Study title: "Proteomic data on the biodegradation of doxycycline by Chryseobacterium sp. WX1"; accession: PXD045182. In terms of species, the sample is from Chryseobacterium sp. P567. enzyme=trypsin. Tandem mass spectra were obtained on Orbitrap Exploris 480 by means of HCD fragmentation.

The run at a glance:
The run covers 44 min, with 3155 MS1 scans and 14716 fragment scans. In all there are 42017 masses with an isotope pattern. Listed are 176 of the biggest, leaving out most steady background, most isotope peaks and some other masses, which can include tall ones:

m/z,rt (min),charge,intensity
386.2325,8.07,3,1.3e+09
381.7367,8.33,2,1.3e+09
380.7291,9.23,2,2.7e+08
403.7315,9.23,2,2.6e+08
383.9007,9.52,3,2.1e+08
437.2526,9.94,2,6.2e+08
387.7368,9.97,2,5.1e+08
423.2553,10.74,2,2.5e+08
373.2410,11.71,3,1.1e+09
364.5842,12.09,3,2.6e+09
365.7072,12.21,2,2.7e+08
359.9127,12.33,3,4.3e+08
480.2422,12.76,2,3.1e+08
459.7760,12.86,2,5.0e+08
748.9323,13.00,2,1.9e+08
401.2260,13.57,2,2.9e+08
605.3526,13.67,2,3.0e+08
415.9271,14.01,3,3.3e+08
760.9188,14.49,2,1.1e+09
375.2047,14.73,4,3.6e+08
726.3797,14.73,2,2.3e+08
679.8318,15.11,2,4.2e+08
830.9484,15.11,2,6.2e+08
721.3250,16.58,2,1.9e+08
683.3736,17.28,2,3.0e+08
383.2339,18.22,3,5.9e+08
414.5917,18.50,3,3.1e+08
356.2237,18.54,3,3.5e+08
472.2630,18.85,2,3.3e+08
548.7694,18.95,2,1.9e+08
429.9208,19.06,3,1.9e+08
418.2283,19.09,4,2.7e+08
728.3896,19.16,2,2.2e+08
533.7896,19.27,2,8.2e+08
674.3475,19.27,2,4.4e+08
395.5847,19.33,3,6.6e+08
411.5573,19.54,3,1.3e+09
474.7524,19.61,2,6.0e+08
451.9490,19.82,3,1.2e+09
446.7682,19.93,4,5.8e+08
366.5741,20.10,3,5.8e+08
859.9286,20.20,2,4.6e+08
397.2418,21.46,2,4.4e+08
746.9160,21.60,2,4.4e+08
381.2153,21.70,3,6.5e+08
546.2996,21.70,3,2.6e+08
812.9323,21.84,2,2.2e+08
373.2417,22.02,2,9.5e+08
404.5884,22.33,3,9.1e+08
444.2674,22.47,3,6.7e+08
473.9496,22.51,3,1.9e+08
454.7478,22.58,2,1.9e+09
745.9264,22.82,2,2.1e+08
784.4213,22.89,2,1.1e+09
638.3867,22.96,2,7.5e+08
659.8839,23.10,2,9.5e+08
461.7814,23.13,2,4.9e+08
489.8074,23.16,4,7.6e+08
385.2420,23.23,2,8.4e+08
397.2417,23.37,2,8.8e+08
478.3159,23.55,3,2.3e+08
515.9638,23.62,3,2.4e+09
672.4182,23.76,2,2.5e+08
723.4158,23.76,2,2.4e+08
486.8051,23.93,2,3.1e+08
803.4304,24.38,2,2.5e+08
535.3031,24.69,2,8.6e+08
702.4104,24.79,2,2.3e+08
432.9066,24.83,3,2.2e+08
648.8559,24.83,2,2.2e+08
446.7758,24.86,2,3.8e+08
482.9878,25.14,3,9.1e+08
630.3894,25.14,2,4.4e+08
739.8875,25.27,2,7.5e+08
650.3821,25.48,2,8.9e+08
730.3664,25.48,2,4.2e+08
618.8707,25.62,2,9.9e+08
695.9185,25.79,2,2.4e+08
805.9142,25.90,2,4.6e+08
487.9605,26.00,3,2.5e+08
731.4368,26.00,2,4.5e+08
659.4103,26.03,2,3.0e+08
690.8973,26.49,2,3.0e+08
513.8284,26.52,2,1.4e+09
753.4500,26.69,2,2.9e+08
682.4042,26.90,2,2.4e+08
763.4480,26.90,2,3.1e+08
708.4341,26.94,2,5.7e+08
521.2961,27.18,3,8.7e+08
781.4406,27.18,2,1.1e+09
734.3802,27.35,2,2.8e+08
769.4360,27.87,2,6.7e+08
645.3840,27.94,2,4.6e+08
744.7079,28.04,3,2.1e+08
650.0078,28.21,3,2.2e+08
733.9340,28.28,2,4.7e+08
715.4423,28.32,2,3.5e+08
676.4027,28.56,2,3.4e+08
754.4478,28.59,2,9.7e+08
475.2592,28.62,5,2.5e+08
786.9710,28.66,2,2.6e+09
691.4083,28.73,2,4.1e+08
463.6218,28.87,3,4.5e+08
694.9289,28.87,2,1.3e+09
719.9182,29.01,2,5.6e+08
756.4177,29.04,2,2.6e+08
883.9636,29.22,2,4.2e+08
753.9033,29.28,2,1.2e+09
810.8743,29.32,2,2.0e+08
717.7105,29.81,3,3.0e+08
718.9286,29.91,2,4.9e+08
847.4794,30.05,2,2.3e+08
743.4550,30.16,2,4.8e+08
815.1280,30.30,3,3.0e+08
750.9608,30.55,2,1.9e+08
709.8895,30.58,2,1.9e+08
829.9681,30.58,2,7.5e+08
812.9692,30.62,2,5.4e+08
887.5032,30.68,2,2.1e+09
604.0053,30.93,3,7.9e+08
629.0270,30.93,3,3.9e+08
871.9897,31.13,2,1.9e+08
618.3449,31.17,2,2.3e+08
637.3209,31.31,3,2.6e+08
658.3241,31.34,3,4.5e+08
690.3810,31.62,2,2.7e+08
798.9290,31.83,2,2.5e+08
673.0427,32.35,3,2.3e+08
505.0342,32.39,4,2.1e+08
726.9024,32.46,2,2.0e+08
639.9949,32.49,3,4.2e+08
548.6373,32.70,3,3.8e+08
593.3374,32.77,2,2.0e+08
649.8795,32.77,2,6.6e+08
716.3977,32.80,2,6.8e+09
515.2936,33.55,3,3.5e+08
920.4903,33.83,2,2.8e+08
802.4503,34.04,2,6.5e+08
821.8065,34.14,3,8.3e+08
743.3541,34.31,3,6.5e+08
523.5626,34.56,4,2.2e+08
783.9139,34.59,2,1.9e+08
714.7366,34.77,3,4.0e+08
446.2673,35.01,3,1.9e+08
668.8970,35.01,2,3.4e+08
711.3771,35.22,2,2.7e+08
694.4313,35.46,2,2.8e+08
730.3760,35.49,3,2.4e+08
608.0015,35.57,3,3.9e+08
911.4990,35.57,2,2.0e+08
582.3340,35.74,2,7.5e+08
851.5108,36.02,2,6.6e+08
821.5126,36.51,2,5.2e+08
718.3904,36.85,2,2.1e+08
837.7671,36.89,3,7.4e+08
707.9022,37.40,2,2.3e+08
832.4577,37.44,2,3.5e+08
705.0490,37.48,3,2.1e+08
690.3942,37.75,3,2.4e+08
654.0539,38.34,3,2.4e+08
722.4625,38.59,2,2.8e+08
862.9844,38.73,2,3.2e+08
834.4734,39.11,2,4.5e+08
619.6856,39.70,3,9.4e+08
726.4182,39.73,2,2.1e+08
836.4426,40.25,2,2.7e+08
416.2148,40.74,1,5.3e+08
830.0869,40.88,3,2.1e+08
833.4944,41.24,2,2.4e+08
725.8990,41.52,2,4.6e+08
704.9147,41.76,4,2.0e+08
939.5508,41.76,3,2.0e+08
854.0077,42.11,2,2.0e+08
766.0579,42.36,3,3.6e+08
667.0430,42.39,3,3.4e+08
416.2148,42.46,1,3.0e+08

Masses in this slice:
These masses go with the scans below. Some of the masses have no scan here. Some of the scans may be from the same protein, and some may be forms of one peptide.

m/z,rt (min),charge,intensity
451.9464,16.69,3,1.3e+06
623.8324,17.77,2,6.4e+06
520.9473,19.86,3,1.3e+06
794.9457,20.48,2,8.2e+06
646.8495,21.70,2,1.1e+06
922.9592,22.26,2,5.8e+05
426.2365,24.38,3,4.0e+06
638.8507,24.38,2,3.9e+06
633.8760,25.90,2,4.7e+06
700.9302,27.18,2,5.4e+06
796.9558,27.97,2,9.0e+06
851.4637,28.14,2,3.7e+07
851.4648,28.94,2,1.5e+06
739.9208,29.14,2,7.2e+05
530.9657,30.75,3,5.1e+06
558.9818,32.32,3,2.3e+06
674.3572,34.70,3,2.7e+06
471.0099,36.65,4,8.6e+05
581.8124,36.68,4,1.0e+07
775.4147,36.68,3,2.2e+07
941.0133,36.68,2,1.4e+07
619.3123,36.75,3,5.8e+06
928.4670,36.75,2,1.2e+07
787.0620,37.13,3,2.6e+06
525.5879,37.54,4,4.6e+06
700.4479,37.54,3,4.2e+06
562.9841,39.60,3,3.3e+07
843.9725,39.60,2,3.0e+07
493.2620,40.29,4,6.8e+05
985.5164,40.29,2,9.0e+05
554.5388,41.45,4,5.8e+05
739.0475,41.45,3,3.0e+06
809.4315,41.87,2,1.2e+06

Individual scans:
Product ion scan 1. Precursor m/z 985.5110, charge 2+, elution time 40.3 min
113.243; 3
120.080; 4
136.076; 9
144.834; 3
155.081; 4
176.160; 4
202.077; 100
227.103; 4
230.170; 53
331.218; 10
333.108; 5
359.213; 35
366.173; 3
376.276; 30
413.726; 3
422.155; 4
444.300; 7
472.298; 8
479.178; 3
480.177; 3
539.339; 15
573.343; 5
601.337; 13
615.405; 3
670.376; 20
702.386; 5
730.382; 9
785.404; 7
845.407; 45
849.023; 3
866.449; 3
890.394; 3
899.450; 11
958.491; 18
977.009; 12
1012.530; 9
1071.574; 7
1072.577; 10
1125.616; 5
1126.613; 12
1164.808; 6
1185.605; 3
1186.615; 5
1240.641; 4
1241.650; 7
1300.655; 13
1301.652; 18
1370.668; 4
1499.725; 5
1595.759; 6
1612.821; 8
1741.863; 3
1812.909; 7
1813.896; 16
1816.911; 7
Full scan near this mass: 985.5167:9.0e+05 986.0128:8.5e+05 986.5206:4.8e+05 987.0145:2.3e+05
Explained peaks: [(376.28, "y1"), (539.34, "y2"), (670.38, "y3"), (785.40, "y4"), (899.45, "y5"), (1012.53, "y6"), (1125.62, "y7"), (1240.64, "y8"), (359.21, "b1"), (472.30, "b2"), (601.34, "b3"), (730.38, "b4"), (845.41, "b5"), (958.49, "b6"), (1071.57, "b7"), (1300.66, "b9"), (331.22, "a1"), (444.30, "a2"), (573.34, "a3"), (702.39, "a4"), (136.08, "imm(Y)"), (230.17, "whole tag"), (1301.65, "b9 13C")]
Candidates:
  (tmt)-EIEEDILNDMYK(tmt) | 99%
Source protein: TetR/AcrR family transcriptional regulator (EU348_15820, A0A411DQC8, Chryseobacterium indologenes)

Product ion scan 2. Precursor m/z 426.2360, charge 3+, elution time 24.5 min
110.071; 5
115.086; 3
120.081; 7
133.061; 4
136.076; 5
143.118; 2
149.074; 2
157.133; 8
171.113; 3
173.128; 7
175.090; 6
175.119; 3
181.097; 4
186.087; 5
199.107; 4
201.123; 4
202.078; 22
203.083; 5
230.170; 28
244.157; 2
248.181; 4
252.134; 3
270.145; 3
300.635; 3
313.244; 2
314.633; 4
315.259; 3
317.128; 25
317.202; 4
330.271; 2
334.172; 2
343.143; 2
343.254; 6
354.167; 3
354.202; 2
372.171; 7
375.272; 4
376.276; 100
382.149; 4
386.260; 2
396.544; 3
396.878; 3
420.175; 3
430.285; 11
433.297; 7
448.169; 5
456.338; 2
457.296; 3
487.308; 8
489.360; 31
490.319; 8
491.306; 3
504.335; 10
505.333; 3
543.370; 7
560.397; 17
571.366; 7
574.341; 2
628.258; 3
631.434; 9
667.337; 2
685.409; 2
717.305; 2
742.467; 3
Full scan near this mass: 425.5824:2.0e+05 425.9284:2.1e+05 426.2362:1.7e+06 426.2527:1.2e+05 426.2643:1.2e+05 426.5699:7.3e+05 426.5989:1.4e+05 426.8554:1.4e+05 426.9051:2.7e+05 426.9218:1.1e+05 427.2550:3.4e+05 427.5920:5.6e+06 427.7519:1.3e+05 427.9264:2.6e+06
Explained peaks: [(376.28, "y1"), (489.36, "y2"), (560.40, "y3"), (631.43, "y4"), (203.08, "b2"), (317.13, "b3"), (448.17, "b4"), (717.31, "b7"), (543.37, "y3-NH3"), (628.26, "b6-H2O"), (175.09, "a2"), (420.18, "a4"), (171.11, "internal-PT-CO"), (181.10, "internal-PT-H2O"), (186.09, "internal-AN"), (199.11, "internal-PT"), (252.13, "internal-PTA-H2O"), (270.15, "internal-PTA"), (343.14, "internal-NMP"), (230.17, "whole tag")]
Candidates:
  MANMPTAAIK(tmt) | 99%
Source protein: Enoyl-CoA hydratase (EU348_20050, A0A411DSP0, Chryseobacterium indologenes)

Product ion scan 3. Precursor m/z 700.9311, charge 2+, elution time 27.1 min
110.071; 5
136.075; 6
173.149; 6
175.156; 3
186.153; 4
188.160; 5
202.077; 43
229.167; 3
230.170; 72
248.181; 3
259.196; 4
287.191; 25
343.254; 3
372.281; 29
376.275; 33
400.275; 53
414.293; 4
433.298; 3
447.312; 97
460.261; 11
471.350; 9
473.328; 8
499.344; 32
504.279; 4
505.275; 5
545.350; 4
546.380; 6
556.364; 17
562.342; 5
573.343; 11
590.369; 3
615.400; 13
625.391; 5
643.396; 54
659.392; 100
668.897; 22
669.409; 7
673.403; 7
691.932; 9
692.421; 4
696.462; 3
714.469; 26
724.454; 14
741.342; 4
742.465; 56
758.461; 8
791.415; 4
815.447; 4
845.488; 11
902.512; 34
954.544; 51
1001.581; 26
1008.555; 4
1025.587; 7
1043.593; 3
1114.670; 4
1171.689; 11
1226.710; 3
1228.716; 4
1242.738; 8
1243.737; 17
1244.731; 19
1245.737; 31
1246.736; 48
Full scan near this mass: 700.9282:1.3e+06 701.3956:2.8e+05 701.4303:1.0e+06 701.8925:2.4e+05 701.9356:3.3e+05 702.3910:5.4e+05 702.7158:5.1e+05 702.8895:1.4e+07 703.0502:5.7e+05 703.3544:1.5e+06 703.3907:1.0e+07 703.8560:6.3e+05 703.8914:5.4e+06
Explained peaks: [(376.28, "y1"), (447.31, "y2"), (562.34, "y3"), (659.39, "y4"), (758.46, "y5"), (845.49, "y6"), (902.51, "y7"), (1001.58, "y8"), (1114.67, "y9"), (287.19, "b1"), (400.28, "b2"), (499.34, "b3"), (556.36, "b4"), (643.40, "b5"), (742.47, "b6"), (954.54, "b8"), (1025.59, "b9"), (625.39, "b5-H2O"), (724.45, "b6-H2O"), (259.20, "a1"), (372.28, "a2"), (471.35, "a3"), (615.40, "a5"), (714.47, "a6"), (692.42, "precursor-NH3++"), (230.17, "whole tag")]
Candidates:
  (tmt)-GIVGSVPDAK(tmt) | 99%
Source protein: Efflux RND transporter permease subunit (EU348_22145, A0A411DTR5, Chryseobacterium indologenes)

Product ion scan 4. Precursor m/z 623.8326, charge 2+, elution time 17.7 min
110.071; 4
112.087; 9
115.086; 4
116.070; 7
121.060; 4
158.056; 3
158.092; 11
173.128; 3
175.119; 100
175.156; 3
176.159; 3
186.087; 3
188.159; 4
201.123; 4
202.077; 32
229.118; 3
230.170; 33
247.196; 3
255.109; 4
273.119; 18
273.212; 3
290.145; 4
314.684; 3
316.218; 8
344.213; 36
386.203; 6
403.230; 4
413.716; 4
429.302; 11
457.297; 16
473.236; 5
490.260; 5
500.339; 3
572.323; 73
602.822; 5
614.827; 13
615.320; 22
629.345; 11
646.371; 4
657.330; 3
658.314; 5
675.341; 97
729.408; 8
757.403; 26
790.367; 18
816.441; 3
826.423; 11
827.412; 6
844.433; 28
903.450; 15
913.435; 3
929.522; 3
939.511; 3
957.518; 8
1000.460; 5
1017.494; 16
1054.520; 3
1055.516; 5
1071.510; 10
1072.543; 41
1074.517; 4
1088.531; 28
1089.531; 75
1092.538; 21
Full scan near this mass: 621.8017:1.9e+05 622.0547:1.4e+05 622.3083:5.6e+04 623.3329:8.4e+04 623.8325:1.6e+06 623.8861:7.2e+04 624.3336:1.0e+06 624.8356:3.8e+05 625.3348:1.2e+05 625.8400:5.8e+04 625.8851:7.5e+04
Explained peaks: [(175.12, "y1"), (290.15, "y2"), (403.23, "y3"), (490.26, "y4"), (675.34, "y6"), (790.37, "y7"), (903.45, "y8"), (344.21, "b1"), (457.30, "b2"), (572.32, "b3"), (629.35, "b4"), (757.40, "b5"), (844.43, "b6"), (957.52, "b7"), (1072.54, "b8"), (158.09, "y1-NH3"), (273.12, "y2-NH3"), (386.20, "y3-NH3"), (473.24, "y4-NH3"), (657.33, "y6-H2O"), (658.31, "y6-NH3"), (826.42, "b6-H2O"), (827.41, "b6-NH3"), (939.51, "b7-H2O"), (1055.52, "b8-NH3"), (316.22, "a1"), (429.30, "a2"), (729.41, "a5"), (816.44, "a6"), (929.52, "a7"), (614.83, "precursor-H2O++"), (615.32, "precursor-NH3++"), (173.13, "internal-SL-CO"), (186.09, "internal-GQ"), (201.12, "internal-SL"), (229.12, "internal-ID"), (112.09, "imm(R-NH3)"), (230.17, "whole tag")]
Candidates:
  (tmt)-NIDGQSLDR | 99%
Source protein: Carboxypeptidase-like regulatory domain-containing protein (EU348_16000, A0A411DQE6, Chryseobacterium indologenes)

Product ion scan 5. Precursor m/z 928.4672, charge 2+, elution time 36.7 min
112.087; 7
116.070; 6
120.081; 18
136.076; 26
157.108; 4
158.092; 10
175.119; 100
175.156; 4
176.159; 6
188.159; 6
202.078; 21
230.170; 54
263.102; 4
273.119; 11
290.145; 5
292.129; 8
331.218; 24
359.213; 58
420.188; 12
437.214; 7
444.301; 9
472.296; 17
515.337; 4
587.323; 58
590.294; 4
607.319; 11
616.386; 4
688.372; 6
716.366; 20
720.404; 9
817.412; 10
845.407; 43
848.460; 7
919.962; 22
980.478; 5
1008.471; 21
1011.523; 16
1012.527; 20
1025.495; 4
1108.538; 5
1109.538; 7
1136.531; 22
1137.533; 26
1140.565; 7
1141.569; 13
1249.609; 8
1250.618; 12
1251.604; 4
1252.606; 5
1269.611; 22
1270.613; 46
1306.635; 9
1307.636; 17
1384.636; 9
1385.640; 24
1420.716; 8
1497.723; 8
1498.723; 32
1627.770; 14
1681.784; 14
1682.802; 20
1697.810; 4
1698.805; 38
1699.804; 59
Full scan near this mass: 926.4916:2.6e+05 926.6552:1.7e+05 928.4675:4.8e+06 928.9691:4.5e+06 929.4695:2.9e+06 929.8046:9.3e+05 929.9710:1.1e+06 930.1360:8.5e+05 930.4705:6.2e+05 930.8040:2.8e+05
Explained peaks: [(175.12, "y1"), (290.15, "y2"), (437.21, "y3"), (607.32, "y5"), (720.40, "y6"), (848.46, "y7"), (1011.52, "y8"), (1140.57, "y9"), (1269.61, "y10"), (1384.64, "y11"), (1497.72, "y12"), (359.21, "b1"), (472.30, "b2"), (587.32, "b3"), (716.37, "b4"), (845.41, "b5"), (1008.47, "b6"), (1136.53, "b7"), (1249.61, "b8"), (1306.64, "b9"), (157.11, "y1-H2O"), (158.09, "y1-NH3"), (273.12, "y2-NH3"), (420.19, "y3-NH3"), (590.29, "y5-NH3"), (1251.60, "y10-H2O"), (331.22, "a1"), (444.30, "a2"), (688.37, "a4"), (817.41, "a5"), (980.48, "a6"), (1108.54, "a7"), (263.10, "internal-FD"), (292.13, "internal-YQ"), (112.09, "imm(R-NH3)"), (120.08, "imm(F)"), (136.08, "imm(Y)"), (230.17, "whole tag"), (1012.53, "y8 13C"), (1137.53, "b7 13C"), (1252.61, "y10-H2O 13C")]
Candidates:
  (tmt)-EIDEEYQLGLFDR | 99%
Source protein: ABC transporter ATPase (EU348_13310, A0A411DP08, Chryseobacterium indologenes)

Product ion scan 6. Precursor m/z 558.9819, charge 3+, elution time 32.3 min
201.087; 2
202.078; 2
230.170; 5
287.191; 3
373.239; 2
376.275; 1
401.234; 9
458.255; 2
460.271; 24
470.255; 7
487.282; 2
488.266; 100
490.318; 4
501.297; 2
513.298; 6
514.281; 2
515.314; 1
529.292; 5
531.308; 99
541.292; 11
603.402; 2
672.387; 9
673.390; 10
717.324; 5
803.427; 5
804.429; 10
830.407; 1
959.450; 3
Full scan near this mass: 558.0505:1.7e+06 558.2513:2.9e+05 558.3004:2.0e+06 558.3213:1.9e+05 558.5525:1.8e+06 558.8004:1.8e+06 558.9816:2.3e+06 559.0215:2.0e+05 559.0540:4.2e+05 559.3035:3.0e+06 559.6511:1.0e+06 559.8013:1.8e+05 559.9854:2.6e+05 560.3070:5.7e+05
Explained peaks: [(376.28, "y1"), (490.32, "y2"), (603.40, "y3"), (717.32, "b4"), (830.41, "b5"), (959.45, "b6"), (230.17, "whole tag")]
Candidates:
  (tmt)-DQEDIELLNK(tmt) | 90%
Source protein: Aldo/keto reductase (EU348_07735, A0A411DL45, Chryseobacterium indologenes)

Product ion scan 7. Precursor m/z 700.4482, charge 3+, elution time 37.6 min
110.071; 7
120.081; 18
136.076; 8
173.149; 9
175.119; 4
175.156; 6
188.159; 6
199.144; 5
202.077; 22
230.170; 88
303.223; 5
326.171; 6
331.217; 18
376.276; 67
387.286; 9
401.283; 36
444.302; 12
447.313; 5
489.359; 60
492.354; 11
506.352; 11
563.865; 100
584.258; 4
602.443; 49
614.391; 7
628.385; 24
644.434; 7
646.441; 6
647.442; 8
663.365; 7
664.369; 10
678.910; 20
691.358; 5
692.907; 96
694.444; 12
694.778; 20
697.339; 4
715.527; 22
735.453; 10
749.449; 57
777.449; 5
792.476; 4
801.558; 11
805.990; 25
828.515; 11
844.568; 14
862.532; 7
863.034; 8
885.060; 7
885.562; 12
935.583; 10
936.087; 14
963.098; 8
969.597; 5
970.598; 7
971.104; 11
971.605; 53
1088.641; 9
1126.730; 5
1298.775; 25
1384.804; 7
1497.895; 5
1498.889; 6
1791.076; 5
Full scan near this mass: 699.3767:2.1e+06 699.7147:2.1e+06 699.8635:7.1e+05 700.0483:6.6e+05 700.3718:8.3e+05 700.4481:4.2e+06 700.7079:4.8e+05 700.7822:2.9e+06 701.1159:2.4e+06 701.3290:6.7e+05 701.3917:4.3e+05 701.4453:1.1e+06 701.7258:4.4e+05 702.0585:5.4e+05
Explained peaks: [(376.28, "y1"), (489.36, "y2"), (602.44, "y3"), (715.53, "y4"), (844.57, "y5"), (1088.64, "y7"), (1298.78, "y9"), (828.52, "y10++"), (885.06, "y11++"), (331.22, "b1"), (444.30, "b2"), (801.56, "b3"), (401.28, "b3++"), (506.35, "b5++"), (1126.73, "b6"), (563.87, "b6++"), (628.39, "b7++"), (1384.80, "b8"), (692.91, "b8++"), (1497.90, "b9"), (749.45, "b9++"), (805.99, "b10++"), (862.53, "b11++"), (303.22, "a1"), (694.44, "precursor-H2O+++"), (694.78, "precursor-NH3+++"), (326.17, "internal-PLD"), (584.26, "internal-PLDEE"), (697.34, "internal-PLDEEI"), (230.17, "whole tag"), (863.03, "b11++ 13C"), (885.56, "y11++ 13C"), (1498.89, "b9 13C")]
Candidates:
  (tmt)-TIK(tmt)PLDEEIILK(tmt) | 99%
Source protein: Transketolase family protein (EG352_19980, A0A1Z3W8H8, Chryseobacterium indologenes)

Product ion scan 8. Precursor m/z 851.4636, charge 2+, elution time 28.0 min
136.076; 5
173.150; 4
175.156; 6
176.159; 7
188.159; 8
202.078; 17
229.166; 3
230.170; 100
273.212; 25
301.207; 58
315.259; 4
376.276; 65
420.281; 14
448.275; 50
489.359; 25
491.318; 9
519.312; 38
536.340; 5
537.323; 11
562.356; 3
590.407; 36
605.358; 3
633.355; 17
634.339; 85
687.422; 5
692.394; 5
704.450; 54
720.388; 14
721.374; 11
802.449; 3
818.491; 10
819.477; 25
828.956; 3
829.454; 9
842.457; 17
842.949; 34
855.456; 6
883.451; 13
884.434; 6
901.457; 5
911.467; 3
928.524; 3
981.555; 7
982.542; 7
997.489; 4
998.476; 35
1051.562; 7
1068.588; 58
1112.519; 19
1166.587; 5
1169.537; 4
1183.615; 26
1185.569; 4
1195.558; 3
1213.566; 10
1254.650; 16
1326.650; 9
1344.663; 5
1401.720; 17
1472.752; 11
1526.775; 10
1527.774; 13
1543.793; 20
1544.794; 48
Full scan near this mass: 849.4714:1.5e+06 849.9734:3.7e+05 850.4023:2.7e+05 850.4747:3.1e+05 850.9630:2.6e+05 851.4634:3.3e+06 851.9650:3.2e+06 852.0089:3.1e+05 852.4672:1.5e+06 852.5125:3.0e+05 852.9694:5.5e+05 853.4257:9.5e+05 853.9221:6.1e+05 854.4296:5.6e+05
Explained peaks: [(376.28, "y1"), (489.36, "y2"), (590.41, "y3"), (704.45, "y4"), (819.48, "y5"), (982.54, "y6"), (1183.62, "y8"), (1254.65, "y9"), (1401.72, "y10"), (301.21, "b1"), (448.28, "b2"), (519.31, "b3"), (633.36, "b4"), (720.39, "b5"), (883.45, "b6"), (998.48, "b7"), (1112.52, "b8"), (1213.57, "b9"), (1326.65, "b10"), (687.42, "y4-NH3"), (802.45, "y5-NH3"), (1051.56, "y7-H2O"), (1166.59, "y8-NH3"), (1195.56, "b9-H2O"), (273.21, "a1"), (420.28, "a2"), (491.32, "a3"), (605.36, "a4"), (692.39, "a5"), (855.46, "a6"), (1185.57, "a9"), (842.46, "precursor-H2O++"), (842.95, "precursor-NH3++"), (136.08, "imm(Y)"), (230.17, "whole tag")]
Candidates:
  (tmt)-AFANSYN(deam)NTLK(tmt) | 95%
Source protein: Enoyl-CoA hydratase (EU348_20050, A0A411DSP0, Chryseobacterium indologenes)

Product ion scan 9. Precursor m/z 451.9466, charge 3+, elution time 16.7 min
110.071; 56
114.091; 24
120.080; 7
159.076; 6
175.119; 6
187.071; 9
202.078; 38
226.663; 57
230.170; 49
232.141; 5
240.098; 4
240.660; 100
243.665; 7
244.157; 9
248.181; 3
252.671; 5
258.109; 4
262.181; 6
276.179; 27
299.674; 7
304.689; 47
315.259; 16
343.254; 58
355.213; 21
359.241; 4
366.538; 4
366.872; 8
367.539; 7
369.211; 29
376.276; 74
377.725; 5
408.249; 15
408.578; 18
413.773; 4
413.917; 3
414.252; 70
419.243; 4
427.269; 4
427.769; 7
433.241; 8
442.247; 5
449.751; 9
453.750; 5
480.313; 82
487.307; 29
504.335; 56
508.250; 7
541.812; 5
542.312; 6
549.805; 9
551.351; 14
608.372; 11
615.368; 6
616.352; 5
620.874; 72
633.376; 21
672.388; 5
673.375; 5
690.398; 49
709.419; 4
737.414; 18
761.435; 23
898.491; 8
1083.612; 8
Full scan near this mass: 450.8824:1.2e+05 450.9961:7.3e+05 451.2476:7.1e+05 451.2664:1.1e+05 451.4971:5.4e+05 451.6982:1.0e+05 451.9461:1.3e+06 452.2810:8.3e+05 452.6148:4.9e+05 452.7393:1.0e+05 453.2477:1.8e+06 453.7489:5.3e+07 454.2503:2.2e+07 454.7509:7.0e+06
Explained peaks: [(343.25, "b1"), (480.31, "b2"), (240.66, "b2++"), (551.35, "b3"), (276.18, "b3++"), (608.37, "b4"), (304.69, "b4++"), (737.41, "b5"), (369.21, "b5++"), (433.24, "b6++"), (114.09, "y1-H2O"), (315.26, "a1"), (709.42, "a5"), (240.10, "internal-AGE-H2O"), (258.11, "internal-AGE"), (615.37, "internal-EQK(tmt)"), (672.39, "internal-GEQK(tmt)"), (110.07, "imm(H)"), (230.17, "whole tag")]
Candidates:
  (tmt)-IHAGEQK(tmt)I | 90%
Source protein: C-type cytochrome (EU348_18220, A0A411DRN9, Chryseobacterium indologenes)

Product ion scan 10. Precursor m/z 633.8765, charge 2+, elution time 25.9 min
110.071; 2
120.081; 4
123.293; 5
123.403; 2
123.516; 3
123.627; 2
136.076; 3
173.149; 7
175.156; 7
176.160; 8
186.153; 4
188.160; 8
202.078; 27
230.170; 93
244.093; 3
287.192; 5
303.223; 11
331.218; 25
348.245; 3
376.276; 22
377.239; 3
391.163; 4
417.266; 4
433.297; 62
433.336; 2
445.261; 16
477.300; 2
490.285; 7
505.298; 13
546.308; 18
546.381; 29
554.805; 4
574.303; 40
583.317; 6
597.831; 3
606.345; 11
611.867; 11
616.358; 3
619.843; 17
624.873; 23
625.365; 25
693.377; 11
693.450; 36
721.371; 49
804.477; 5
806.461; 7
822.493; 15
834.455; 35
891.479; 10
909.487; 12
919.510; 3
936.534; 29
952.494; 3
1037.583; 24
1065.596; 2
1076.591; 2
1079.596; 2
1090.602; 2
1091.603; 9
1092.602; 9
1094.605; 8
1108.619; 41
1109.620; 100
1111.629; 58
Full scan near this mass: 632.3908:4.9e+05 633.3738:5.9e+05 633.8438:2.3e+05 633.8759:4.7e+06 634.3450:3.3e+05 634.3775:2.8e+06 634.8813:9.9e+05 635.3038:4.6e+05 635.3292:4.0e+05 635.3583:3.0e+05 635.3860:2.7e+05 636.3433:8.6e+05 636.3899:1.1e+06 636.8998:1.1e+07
Explained peaks: [(376.28, "y1"), (433.30, "y2"), (546.38, "y3"), (693.45, "y4"), (822.49, "y5"), (936.53, "y6"), (331.22, "b1"), (445.26, "b2"), (574.30, "b3"), (721.37, "b4"), (834.46, "b5"), (891.48, "b6"), (804.48, "y5-H2O"), (919.51, "y6-NH3"), (303.22, "a1"), (417.27, "a2"), (546.31, "a3"), (693.38, "a4"), (806.46, "a5"), (624.87, "precursor-H2O++"), (625.37, "precursor-NH3++"), (244.09, "internal-NE"), (391.16, "internal-NEF"), (120.08, "imm(F)"), (230.17, "whole tag")]
Candidates:
  (tmt)-TNEFIGK(tmt) | 98%
Source protein: Efflux RND transporter permease subunit (EU348_22145, A0A411DTR5, Chryseobacterium indologenes)

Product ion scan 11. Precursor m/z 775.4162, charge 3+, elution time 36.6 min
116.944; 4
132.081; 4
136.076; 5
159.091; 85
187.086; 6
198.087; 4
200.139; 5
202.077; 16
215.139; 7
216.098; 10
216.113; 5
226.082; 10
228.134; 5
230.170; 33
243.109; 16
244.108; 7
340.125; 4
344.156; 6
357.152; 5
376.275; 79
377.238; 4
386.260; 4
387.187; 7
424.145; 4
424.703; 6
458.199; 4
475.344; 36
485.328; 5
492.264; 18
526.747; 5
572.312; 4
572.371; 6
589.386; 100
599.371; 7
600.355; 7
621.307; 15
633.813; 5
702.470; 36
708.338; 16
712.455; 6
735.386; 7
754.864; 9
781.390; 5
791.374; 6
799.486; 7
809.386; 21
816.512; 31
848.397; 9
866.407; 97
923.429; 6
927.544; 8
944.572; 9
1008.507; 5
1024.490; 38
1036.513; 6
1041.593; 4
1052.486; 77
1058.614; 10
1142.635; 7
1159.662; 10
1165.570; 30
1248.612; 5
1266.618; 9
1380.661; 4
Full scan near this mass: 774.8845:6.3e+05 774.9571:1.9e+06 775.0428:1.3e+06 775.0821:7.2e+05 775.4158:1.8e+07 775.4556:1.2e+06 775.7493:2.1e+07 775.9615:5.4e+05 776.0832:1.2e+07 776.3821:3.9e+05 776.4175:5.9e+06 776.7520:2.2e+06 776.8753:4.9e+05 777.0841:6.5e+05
Explained peaks: [(376.28, "y1"), (475.34, "y2"), (589.39, "y3"), (702.47, "y4"), (816.51, "y5"), (944.57, "y6"), (1058.61, "y7"), (1159.66, "y8"), (377.24, "b1"), (492.26, "b2"), (621.31, "b3"), (708.34, "b4"), (809.39, "b5"), (866.41, "b6"), (1052.49, "b7"), (1165.57, "b8"), (1266.62, "b9"), (1380.66, "b10"), (799.49, "y5-NH3"), (927.54, "y6-NH3"), (1041.59, "y7-NH3"), (1142.64, "y8-NH3"), (791.37, "b5-H2O"), (848.40, "b6-H2O"), (1248.61, "b9-H2O"), (781.39, "a5"), (1024.49, "a7"), (198.09, "internal-TN-H2O"), (200.14, "internal-NI-CO"), (215.14, "internal-IT"), (216.10, "internal-TN"), (216.11, "internal-GW-CO"), (228.13, "internal-NI"), (243.11, "internal-NQ"), (244.11, "internal-GW"), (344.16, "internal-TNQ"), (357.15, "internal-NQN"), (458.20, "internal-TNQN"), (159.09, "imm(W)"), (230.17, "whole tag")]
Candidates:
  (tmt)-FDESTGWITNQNINVK(tmt) | 99%
Source protein: Uncharacterized protein (EU348_03895, A0A411DJ26, Chryseobacterium indologenes)

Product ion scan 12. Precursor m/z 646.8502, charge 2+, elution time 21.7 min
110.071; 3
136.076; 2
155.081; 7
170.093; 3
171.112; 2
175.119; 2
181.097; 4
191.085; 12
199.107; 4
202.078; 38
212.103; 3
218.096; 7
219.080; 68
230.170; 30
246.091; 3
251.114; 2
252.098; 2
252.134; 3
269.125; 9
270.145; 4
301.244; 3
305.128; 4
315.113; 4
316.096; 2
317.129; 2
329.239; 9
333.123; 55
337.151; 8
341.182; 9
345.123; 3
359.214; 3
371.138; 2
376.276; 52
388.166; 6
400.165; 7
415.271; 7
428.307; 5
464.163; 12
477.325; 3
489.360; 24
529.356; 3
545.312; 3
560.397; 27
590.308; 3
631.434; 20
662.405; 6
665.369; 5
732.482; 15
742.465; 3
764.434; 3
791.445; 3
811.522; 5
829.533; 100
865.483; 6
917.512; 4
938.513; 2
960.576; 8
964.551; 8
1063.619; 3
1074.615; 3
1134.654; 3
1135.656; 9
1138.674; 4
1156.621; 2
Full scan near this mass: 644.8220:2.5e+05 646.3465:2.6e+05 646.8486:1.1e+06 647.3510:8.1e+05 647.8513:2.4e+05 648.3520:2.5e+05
Compared with scan 2, the neutral mass is about 16.00 Da heavier. Shared peaks include that scan's y1, y2, y3 and y4. Moved by the same mass: scan 2's b2 to 219.08, b3 to 333.12, b4 to 464.16.
Explained peaks: [(376.28, "y1"), (489.36, "y2"), (560.40, "y3"), (631.43, "y4"), (732.48, "y5"), (829.53, "y6"), (415.27, "y6++"), (960.58, "y7"), (1074.62, "y8"), (219.08, "b2"), (333.12, "b3"), (464.16, "b4"), (811.52, "y6-H2O"), (155.08, "b2-CH4SO"), (269.13, "b3-CH4SO"), (315.11, "b3-H2O"), (316.10, "b3-NH3"), (400.17, "b4-CH4SO"), (191.09, "a2"), (305.13, "a3"), (171.11, "internal-PT-CO"), (181.10, "internal-PT-H2O"), (199.11, "internal-PT"), (218.10, "internal-NM-CO"), (246.09, "internal-NM"), (252.13, "internal-PTA-H2O"), (270.15, "internal-PTA"), (317.13, "internal-ANM"), (341.18, "internal-PTAA"), (230.17, "whole tag")]
Candidates:
  M(ox)ANMPTAAIK(tmt) | 99%
Source protein: Enoyl-CoA hydratase (EU348_20050, A0A411DSP0, Chryseobacterium indologenes)

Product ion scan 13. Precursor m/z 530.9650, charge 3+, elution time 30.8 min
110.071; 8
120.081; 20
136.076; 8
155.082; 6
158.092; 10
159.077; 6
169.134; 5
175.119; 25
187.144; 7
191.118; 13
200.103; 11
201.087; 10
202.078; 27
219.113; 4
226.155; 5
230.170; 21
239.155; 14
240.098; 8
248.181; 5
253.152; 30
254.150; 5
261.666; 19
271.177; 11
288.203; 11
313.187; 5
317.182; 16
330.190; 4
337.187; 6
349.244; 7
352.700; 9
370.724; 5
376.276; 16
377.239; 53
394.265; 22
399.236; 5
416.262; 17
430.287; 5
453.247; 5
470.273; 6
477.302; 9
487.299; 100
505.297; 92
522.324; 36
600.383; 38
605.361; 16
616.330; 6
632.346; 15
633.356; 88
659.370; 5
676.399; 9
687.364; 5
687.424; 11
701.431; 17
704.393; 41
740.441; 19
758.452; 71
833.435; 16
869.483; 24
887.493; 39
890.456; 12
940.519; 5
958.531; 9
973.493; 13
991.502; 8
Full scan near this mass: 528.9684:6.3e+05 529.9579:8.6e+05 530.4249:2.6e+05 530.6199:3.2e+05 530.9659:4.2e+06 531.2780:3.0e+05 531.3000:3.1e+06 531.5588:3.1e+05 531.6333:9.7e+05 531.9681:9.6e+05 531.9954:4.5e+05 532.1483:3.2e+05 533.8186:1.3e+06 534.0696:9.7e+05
Explained peaks: [(175.12, "y1"), (288.20, "y2"), (416.26, "y3"), (487.30, "y4"), (600.38, "y5"), (701.43, "y6"), (758.45, "y7"), (887.49, "y8"), (958.53, "y9"), (377.24, "b1"), (505.30, "b2"), (633.36, "b3"), (704.39, "b4"), (833.44, "b5"), (890.46, "b6"), (991.50, "b7"), (158.09, "y1-NH3"), (271.18, "y2-NH3"), (399.24, "y3-NH3"), (470.27, "y4-NH3"), (740.44, "y7-H2O"), (370.72, "y7-H2O++"), (869.48, "y8-H2O"), (940.52, "y9-H2O"), (616.33, "b3-NH3"), (687.36, "b4-NH3"), (973.49, "b7-H2O"), (349.24, "a1"), (477.30, "a2"), (605.36, "a3"), (676.40, "a4"), (159.08, "internal-GT"), (200.10, "internal-QA"), (201.09, "internal-AE"), (313.19, "internal-IAQ"), (120.08, "imm(F)"), (230.17, "whole tag")]
Candidates:
  (tmt)-FQQAEGTIAQIR | 99%
Source protein: NADP-dependent glyceraldehyde-3-phosphate dehydrogenase (EU348_10230, A0A411DMF2, Chryseobacterium indologenes)

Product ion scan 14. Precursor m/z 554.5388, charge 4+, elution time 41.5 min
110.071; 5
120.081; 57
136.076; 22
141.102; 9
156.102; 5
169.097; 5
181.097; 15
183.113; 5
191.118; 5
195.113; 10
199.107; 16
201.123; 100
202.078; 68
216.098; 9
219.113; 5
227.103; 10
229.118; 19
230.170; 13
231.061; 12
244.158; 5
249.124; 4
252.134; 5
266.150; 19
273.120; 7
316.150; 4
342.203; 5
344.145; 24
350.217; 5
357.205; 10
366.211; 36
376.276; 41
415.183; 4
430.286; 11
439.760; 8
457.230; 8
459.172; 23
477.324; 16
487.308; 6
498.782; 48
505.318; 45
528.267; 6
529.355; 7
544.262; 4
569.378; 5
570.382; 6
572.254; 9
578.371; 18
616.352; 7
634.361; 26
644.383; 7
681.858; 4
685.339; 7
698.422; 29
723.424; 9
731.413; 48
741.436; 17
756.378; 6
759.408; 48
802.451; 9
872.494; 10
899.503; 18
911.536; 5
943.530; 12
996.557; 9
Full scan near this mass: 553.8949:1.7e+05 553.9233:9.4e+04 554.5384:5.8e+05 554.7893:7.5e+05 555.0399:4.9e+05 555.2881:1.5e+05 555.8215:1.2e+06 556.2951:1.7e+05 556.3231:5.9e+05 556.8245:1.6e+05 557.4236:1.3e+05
Explained peaks: [(376.28, "y1"), (505.32, "y2"), (634.36, "y3"), (731.41, "y4"), (366.21, "y4++"), (802.45, "y5"), (899.50, "y6"), (996.56, "y7"), (498.78, "y7++"), (229.12, "b2"), (344.15, "b3"), (459.17, "b4"), (572.25, "b5"), (685.34, "b6"), (756.38, "b7"), (487.31, "y2-H2O"), (244.16, "y2-H2O++"), (616.35, "y3-H2O"), (357.21, "y4-H2O++"), (201.12, "a2"), (316.15, "a3"), (544.26, "a5"), (141.10, "internal-PA-CO"), (169.10, "internal-PA"), (191.12, "internal-AF-CO"), (195.11, "internal-PP"), (199.11, "internal-PE-CO"), (216.10, "internal-TN"), (219.11, "internal-AF"), (227.10, "internal-PE"), (231.06, "internal-DD"), (249.12, "internal-FT"), (266.15, "internal-PPA"), (342.20, "internal-DIL"), (457.23, "internal-IDDI"), (120.08, "imm(F)"), (230.17, "whole tag")]
Candidates:
  DIDDILAFTTNPPAPEEK(tmt) | 99%
Source protein: C-type cytochrome (EU348_18220, A0A411DRN9, Chryseobacterium indologenes)

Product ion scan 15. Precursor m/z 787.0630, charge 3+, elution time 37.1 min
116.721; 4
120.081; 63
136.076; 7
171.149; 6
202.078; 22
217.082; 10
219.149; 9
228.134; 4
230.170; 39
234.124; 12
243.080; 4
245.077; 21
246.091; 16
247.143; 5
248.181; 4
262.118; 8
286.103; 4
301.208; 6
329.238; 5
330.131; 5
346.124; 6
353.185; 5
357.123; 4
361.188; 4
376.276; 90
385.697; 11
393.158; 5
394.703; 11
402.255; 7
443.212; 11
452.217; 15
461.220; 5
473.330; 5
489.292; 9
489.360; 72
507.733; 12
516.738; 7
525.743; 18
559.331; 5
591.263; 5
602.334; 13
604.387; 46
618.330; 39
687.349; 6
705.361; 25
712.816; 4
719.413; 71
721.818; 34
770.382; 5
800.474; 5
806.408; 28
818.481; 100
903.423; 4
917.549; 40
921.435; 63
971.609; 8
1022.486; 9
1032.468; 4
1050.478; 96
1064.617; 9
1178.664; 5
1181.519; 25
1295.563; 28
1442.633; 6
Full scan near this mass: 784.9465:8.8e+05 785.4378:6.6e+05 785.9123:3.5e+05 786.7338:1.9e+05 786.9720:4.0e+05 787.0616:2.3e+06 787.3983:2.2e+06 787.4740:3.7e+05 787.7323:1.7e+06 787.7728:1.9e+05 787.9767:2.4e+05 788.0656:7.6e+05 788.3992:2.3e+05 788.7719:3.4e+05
Explained peaks: [(376.28, "y1"), (489.36, "y2"), (604.39, "y3"), (719.41, "y4"), (818.48, "y5"), (917.55, "y6"), (1064.62, "y7"), (1178.66, "y8"), (301.21, "b1"), (402.26, "b2"), (489.29, "b3"), (618.33, "b4"), (705.36, "b5"), (806.41, "b6"), (921.44, "b7"), (1050.48, "b8"), (1181.52, "b9"), (1295.56, "b10"), (1442.63, "b11"), (800.47, "y5-H2O"), (687.35, "b5-H2O"), (903.42, "b7-H2O"), (1032.47, "b8-H2O"), (1022.49, "a8"), (217.08, "internal-SE"), (219.15, "internal-FV-CO"), (234.12, "internal-NF-CO"), (245.08, "internal-DE"), (246.09, "internal-MN"), (247.14, "internal-FV"), (262.12, "internal-NF"), (330.13, "internal-VDD"), (346.12, "internal-TDE"), (361.19, "internal-NFV"), (393.16, "internal-MNF"), (443.21, "internal-VDDI"), (120.08, "imm(F)"), (230.17, "whole tag")]
Candidates:
  (tmt)-ATSESTDEMNFVVDDIK(tmt) | 99%
Source protein: Uncharacterized protein (EU348_03895, A0A411DJ26, Chryseobacterium indologenes)

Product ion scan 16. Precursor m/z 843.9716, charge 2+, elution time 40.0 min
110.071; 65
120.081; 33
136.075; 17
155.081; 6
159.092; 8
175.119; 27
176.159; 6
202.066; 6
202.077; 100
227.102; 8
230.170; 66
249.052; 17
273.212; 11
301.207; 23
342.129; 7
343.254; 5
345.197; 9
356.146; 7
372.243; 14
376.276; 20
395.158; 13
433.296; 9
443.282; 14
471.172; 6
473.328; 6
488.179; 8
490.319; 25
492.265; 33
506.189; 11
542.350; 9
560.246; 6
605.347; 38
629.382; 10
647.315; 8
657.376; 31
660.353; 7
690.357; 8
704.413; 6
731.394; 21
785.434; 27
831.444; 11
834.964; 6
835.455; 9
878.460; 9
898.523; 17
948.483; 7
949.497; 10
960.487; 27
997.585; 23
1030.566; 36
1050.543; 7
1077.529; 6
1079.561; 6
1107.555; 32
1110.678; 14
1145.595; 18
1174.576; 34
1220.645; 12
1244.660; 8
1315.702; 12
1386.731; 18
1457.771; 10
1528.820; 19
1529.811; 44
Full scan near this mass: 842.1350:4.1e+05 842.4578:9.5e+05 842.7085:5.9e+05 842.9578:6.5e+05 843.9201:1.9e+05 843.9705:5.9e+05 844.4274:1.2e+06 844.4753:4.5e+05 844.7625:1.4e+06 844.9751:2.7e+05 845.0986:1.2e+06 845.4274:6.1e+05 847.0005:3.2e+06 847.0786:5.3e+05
Explained peaks: [(175.12, "y1"), (690.36, "y5"), (1030.57, "y8"), (1145.60, "y9"), (1244.66, "y10"), (1315.70, "y11"), (1386.73, "y12"), (301.21, "b1"), (372.24, "b2"), (443.28, "b3"), (542.35, "b4"), (657.38, "b5"), (785.43, "b6"), (898.52, "b7"), (997.59, "b8"), (1110.68, "b9"), (560.25, "y4-NH3"), (273.21, "a1"), (629.38, "a5"), (834.96, "precursor-H2O++"), (835.46, "precursor-NH3++"), (159.09, "imm(W)"), (230.17, "whole tag")]
Candidates:
  (tmt)-AAAVDQLVIWSER | 99%
Source protein: Signal recognition particle receptor FtsY (ftsY, A0A411DK61, Chryseobacterium indologenes)
Likely also present: (tmt)-FDIPEEFIHPEDDIDGGK(tmt) [z=3] - y1 376.28, y2 433.30, y3 490.32, b2 492.27, b3 605.35, b5 831.44, y7 948.48, b6 960.49, y8 1077.53, b7 1107.56, y9 1174.58, b8 1220.65

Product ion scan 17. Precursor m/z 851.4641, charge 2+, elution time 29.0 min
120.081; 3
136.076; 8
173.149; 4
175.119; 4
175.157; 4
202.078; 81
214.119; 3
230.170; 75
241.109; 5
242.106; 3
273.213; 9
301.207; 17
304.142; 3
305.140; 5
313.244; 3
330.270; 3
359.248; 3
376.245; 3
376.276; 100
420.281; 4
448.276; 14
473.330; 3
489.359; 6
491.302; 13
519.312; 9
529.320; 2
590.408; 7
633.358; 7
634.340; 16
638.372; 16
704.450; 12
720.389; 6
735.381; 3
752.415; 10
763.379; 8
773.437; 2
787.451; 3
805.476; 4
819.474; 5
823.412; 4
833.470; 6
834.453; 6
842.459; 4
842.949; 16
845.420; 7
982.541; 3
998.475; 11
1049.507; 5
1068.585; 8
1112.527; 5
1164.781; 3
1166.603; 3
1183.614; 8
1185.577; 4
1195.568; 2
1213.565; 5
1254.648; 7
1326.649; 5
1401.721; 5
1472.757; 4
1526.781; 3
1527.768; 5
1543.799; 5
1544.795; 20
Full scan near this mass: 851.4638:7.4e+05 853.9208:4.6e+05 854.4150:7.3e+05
Same precursor as scan 8. The peaks in common include that scan's y2, y3, y4, y5, y6, y8, y9 and y10.
Explained peaks: [(376.28, "y1"), (489.36, "y2"), (590.41, "y3"), (704.45, "y4"), (819.47, "y5"), (982.54, "y6"), (1183.61, "y8"), (1254.65, "y9"), (1401.72, "y10"), (301.21, "b1"), (448.28, "b2"), (519.31, "b3"), (633.36, "b4"), (720.39, "b5"), (998.48, "b7"), (1112.53, "b8"), (1213.57, "b9"), (1326.65, "b10"), (359.25, "y1-NH3"), (1195.57, "b9-H2O"), (273.21, "a1"), (420.28, "a2"), (1185.58, "a9"), (842.46, "precursor-H2O++"), (842.95, "precursor-NH3++"), (120.08, "imm(F)"), (136.08, "imm(Y)"), (230.17, "whole tag")]
Candidates:
  (tmt)-AFANSYN(deam)NTLK(tmt) | 98%
Source protein: Enoyl-CoA hydratase (EU348_20050, A0A411DSP0, Chryseobacterium indologenes)

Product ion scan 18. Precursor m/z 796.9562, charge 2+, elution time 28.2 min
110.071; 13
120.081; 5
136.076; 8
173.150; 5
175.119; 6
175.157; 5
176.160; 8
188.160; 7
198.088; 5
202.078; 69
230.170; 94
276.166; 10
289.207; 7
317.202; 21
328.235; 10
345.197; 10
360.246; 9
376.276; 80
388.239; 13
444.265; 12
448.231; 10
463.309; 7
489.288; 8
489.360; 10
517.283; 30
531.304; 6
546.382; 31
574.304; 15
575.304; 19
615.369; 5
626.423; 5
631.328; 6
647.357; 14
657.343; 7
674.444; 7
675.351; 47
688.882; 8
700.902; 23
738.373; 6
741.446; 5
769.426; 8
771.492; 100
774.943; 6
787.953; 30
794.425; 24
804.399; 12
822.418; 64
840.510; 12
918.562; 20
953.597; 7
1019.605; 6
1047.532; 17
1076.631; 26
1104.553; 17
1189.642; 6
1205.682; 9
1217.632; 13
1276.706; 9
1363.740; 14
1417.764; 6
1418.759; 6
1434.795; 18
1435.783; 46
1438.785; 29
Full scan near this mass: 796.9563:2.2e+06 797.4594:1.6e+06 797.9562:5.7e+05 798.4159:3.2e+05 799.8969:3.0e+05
Explained peaks: [(376.28, "y1"), (489.36, "y2"), (546.38, "y3"), (674.44, "y4"), (771.49, "y5"), (918.56, "y6"), (1019.61, "y7"), (1076.63, "y8"), (1205.68, "y9"), (1276.71, "y10"), (317.20, "b1"), (388.24, "b2"), (517.28, "b3"), (574.30, "b4"), (675.35, "b5"), (822.42, "b6"), (1047.53, "b8"), (1104.55, "b9"), (1217.63, "b10"), (657.34, "b5-H2O"), (289.21, "a1"), (360.25, "a2"), (489.29, "a3"), (647.36, "a5"), (794.43, "a6"), (1189.64, "a10"), (787.95, "precursor-H2O++"), (120.08, "imm(F)"), (230.17, "whole tag")]
Candidates:
  (tmt)-SAEGTFPQGIK(tmt) | 99%
Source protein: Efflux RND transporter permease subunit (EU348_22145, A0A411DTR5, Chryseobacterium indologenes)

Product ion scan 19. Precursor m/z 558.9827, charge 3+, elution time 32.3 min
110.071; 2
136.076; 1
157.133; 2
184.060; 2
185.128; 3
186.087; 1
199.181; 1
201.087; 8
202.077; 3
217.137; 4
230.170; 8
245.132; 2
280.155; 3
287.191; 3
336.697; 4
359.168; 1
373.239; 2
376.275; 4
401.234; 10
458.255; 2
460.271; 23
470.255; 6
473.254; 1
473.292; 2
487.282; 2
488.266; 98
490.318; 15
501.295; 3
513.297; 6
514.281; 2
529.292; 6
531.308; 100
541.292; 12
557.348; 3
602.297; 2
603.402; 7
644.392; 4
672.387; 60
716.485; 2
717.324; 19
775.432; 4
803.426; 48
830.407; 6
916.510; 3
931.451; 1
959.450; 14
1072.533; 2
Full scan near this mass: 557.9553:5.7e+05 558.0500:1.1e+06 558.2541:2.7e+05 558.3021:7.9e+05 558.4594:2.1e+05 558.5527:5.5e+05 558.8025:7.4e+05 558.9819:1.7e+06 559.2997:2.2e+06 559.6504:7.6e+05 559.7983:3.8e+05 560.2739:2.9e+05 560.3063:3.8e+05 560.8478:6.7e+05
Same precursor as scan 6 and at about the same time. The peaks in common include scan 6's b4, b5, b6, y1, y2 and y3.
Explained peaks: [(376.28, "y1"), (490.32, "y2"), (603.40, "y3"), (716.49, "y4"), (473.25, "b2"), (602.30, "b3"), (717.32, "b4"), (830.41, "b5"), (959.45, "b6"), (1072.53, "b7"), (473.29, "y2-NH3"), (931.45, "a6"), (230.17, "whole tag")]
Candidates:
  (tmt)-DQEDIELLNK(tmt) | 90%
Source protein: Aldo/keto reductase (EU348_07735, A0A411DL45, Chryseobacterium indologenes)

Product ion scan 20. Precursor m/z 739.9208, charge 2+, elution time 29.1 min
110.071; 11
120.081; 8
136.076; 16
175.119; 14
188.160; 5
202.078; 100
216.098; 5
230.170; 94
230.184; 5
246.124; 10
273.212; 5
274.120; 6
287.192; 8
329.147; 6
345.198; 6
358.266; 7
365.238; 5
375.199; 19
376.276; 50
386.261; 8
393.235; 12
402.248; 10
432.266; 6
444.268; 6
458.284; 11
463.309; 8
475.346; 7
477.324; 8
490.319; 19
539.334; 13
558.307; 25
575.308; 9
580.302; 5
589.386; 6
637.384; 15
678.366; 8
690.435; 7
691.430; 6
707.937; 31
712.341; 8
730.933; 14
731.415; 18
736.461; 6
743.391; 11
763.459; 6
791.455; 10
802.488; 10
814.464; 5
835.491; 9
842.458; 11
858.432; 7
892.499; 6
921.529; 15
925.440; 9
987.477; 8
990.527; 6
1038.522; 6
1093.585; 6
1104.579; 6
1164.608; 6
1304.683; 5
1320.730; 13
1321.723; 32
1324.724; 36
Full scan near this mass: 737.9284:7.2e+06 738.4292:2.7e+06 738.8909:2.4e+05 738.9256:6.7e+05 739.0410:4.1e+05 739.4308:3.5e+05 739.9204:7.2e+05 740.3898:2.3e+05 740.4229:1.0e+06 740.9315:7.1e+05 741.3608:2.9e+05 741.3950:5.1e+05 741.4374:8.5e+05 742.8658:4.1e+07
Explained peaks: [(376.28, "y1"), (490.32, "y3"), (637.38, "y4"), (736.46, "y5"), (921.53, "y7"), (1093.59, "y9"), (287.19, "b1"), (386.26, "b2"), (558.31, "b4"), (743.39, "b6"), (842.46, "b7"), (358.27, "a2"), (814.46, "a7"), (731.42, "precursor-NH3++"), (120.08, "imm(F)"), (230.17, "whole tag")]
Candidates:
  (tmt)-GVGDANVFGGK(tmt) | 99%
Source protein: Efflux RND transporter permease subunit (EU348_22145, A0A411DTR5, Chryseobacterium indologenes)

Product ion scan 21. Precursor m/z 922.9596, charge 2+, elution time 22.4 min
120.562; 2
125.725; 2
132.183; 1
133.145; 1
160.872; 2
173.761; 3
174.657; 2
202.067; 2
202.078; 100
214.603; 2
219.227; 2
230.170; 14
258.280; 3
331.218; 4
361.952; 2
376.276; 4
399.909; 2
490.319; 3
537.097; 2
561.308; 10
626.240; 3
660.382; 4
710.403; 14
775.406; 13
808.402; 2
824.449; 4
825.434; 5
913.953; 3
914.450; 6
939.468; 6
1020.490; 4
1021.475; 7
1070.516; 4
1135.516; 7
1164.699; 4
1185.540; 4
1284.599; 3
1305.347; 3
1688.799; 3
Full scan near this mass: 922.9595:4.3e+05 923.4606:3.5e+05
Explained peaks: [(376.28, "y1"), (490.32, "y2"), (710.40, "y4"), (825.43, "y5"), (939.47, "y6"), (1070.52, "y7"), (1185.54, "y8"), (1284.60, "y9"), (331.22, "b1"), (561.31, "b3"), (660.38, "b4"), (775.41, "b5"), (1020.49, "b7"), (1135.52, "b8"), (808.40, "y5-NH3"), (913.95, "precursor-H2O++"), (914.45, "precursor-NH3++"), (230.17, "whole tag")]
Candidates:
  (tmt)-TTEVDMNN(deam)GYNK(tmt) | 95%
Source protein: C-type cytochrome (EU348_18220, A0A411DRN9, Chryseobacterium indologenes)

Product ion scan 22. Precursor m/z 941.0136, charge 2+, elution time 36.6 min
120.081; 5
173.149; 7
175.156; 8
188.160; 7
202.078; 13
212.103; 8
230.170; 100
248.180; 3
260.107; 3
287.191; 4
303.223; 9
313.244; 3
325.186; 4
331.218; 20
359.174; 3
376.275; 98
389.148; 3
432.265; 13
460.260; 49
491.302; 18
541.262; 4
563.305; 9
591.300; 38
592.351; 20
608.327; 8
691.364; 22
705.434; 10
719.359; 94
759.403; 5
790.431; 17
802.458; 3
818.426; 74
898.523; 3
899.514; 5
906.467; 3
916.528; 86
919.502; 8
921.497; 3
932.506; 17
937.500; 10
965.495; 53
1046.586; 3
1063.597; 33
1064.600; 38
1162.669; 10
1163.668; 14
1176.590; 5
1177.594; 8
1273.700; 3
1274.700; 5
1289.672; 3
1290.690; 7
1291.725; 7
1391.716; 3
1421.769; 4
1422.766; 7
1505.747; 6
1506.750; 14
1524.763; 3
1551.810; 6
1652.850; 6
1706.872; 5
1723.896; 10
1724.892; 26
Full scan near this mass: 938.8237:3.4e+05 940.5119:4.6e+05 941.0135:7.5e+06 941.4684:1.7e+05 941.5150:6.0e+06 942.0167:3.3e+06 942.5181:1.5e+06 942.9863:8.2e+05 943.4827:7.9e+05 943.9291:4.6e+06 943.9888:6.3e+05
Explained peaks: [(376.28, "y1"), (491.30, "y2"), (592.35, "y3"), (705.43, "y4"), (916.53, "y6"), (1063.60, "y7"), (1162.67, "y8"), (1421.77, "y10"), (331.22, "b1"), (460.26, "b2"), (591.30, "b3"), (719.36, "b4"), (818.43, "b5"), (965.50, "b6"), (1176.59, "b8"), (1289.67, "b9"), (1505.75, "b11"), (802.46, "y5-NH3"), (898.52, "y6-H2O"), (1273.70, "y9-NH3"), (303.22, "a1"), (432.27, "a2"), (563.31, "a3"), (691.36, "a4"), (790.43, "a5"), (937.50, "a6"), (932.51, "precursor-NH3++"), (212.10, "internal-PN"), (260.11, "internal-MQ"), (325.19, "internal-PNL"), (359.17, "internal-MQV"), (389.15, "internal-EMQ"), (541.26, "internal-PNLTD"), (120.08, "imm(F)"), (230.17, "whole tag"), (1064.60, "y7 13C"), (1163.67, "y8 13C"), (1274.70, "y9-NH3 13C")]
Candidates:
  (tmt)-TEMQVFPNLTDK(tmt) | 99%
Source protein: C-type cytochrome (EU348_18220, A0A411DRN9, Chryseobacterium indologenes)

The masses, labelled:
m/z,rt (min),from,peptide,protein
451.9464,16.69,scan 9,(tmt)-IHAGEQK(tmt)I,C-type cytochrome (A0A411DRN9)
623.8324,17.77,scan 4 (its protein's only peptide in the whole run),(tmt)-NIDGQSLDR,Carboxypeptidase-like regulatory domain-containing protein (A0A411DQE6) (rests on one peptide)
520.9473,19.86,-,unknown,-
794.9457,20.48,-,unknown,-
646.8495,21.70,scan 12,M(ox)ANMPTAAIK(tmt),Enoyl-CoA hydratase (A0A411DSP0)
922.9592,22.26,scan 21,(tmt)-TTEVDMNN(deam)GYNK(tmt),C-type cytochrome (A0A411DRN9)
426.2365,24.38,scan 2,MANMPTAAIK(tmt),Enoyl-CoA hydratase (A0A411DSP0)
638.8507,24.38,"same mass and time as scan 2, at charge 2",MANMPTAAIK(tmt),Enoyl-CoA hydratase (A0A411DSP0)
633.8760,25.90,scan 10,(tmt)-TNEFIGK(tmt),Efflux RND transporter permease subunit (A0A411DTR5)
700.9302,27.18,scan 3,(tmt)-GIVGSVPDAK(tmt),Efflux RND transporter permease subunit (A0A411DTR5)
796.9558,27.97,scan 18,(tmt)-SAEGTFPQGIK(tmt),Efflux RND transporter permease subunit (A0A411DTR5)
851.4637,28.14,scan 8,(tmt)-AFANSYN(deam)NTLK(tmt),Enoyl-CoA hydratase (A0A411DSP0)
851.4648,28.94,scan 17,(tmt)-AFANSYN(deam)NTLK(tmt),Enoyl-CoA hydratase (A0A411DSP0)
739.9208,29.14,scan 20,(tmt)-GVGDANVFGGK(tmt),Efflux RND transporter permease subunit (A0A411DTR5)
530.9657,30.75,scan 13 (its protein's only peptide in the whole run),(tmt)-FQQAEGTIAQIR,NADP-dependent glyceraldehyde-3-phosphate dehydrogenase (A0A411DMF2) (rests on one peptide)
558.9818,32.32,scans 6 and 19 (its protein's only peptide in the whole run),(tmt)-DQEDIELLNK(tmt),Aldo/keto reductase (A0A411DL45) (rests on one peptide)
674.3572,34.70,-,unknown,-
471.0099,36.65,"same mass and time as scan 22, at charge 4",(tmt)-TEMQVFPNLTDK(tmt),C-type cytochrome (A0A411DRN9)
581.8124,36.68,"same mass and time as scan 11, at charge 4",(tmt)-FDESTGWITNQNINVK(tmt),Uncharacterized protein (A0A411DJ26)
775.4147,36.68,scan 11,(tmt)-FDESTGWITNQNINVK(tmt),Uncharacterized protein (A0A411DJ26)
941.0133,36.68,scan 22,(tmt)-TEMQVFPNLTDK(tmt),C-type cytochrome (A0A411DRN9)
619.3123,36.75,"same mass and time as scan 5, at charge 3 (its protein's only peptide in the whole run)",(tmt)-EIDEEYQLGLFDR,ABC transporter ATPase (A0A411DP08) (rests on one peptide)
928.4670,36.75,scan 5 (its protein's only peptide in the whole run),(tmt)-EIDEEYQLGLFDR,ABC transporter ATPase (A0A411DP08) (rests on one peptide)
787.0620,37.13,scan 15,(tmt)-ATSESTDEMNFVVDDIK(tmt),Uncharacterized protein (A0A411DJ26)
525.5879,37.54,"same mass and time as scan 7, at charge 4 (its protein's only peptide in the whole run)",(tmt)-TIK(tmt)PLDEEIILK(tmt),Transketolase family protein (A0A1Z3W8H8) (rests on one peptide)
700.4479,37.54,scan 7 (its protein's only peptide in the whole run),(tmt)-TIK(tmt)PLDEEIILK(tmt),Transketolase family protein (A0A1Z3W8H8) (rests on one peptide)
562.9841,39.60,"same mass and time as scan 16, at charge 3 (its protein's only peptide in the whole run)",(tmt)-AAAVDQLVIWSER,ftsY (rests on one peptide)
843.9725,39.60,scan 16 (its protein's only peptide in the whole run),(tmt)-AAAVDQLVIWSER,ftsY (rests on one peptide)
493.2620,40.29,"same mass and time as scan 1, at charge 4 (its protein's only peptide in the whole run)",(tmt)-EIEEDILNDMYK(tmt),TetR/AcrR family transcriptional regulator (A0A411DQC8) (rests on one peptide)
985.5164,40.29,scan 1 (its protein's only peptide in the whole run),(tmt)-EIEEDILNDMYK(tmt),TetR/AcrR family transcriptional regulator (A0A411DQC8) (rests on one peptide)
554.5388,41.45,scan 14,DIDDILAFTTNPPAPEEK(tmt),C-type cytochrome (A0A411DRN9)
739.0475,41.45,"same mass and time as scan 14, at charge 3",DIDDILAFTTNPPAPEEK(tmt),C-type cytochrome (A0A411DRN9)
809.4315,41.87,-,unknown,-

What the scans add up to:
- Scans 2, 8, 12 and 17: 2 peptides of Enoyl-CoA hydratase (EU348_20050, A0A411DSP0, Chryseobacterium indologenes). These scans cover residues 205-214 and 219-229 of its 266 residues.
- Scans 3, 10, 18 and 20: 4 peptides of Efflux RND transporter permease subunit (EU348_22145, A0A411DTR5, Chryseobacterium indologenes). These scans cover residues 171-181, 310-320, 654-663 and 700-706 of its 1048 residues.
- Scans 9, 14, 21 and 22: 4 peptides of C-type cytochrome (EU348_18220, A0A411DRN9, Chryseobacterium indologenes). These scans cover residues 104-133, 249-256 and 405-416 of its 452 residues.
- Scans 11 and 15: 2 peptides of Uncharacterized protein (EU348_03895, A0A411DJ26, Chryseobacterium indologenes). These scans cover residues 95-111 and 303-318 of its 349 residues.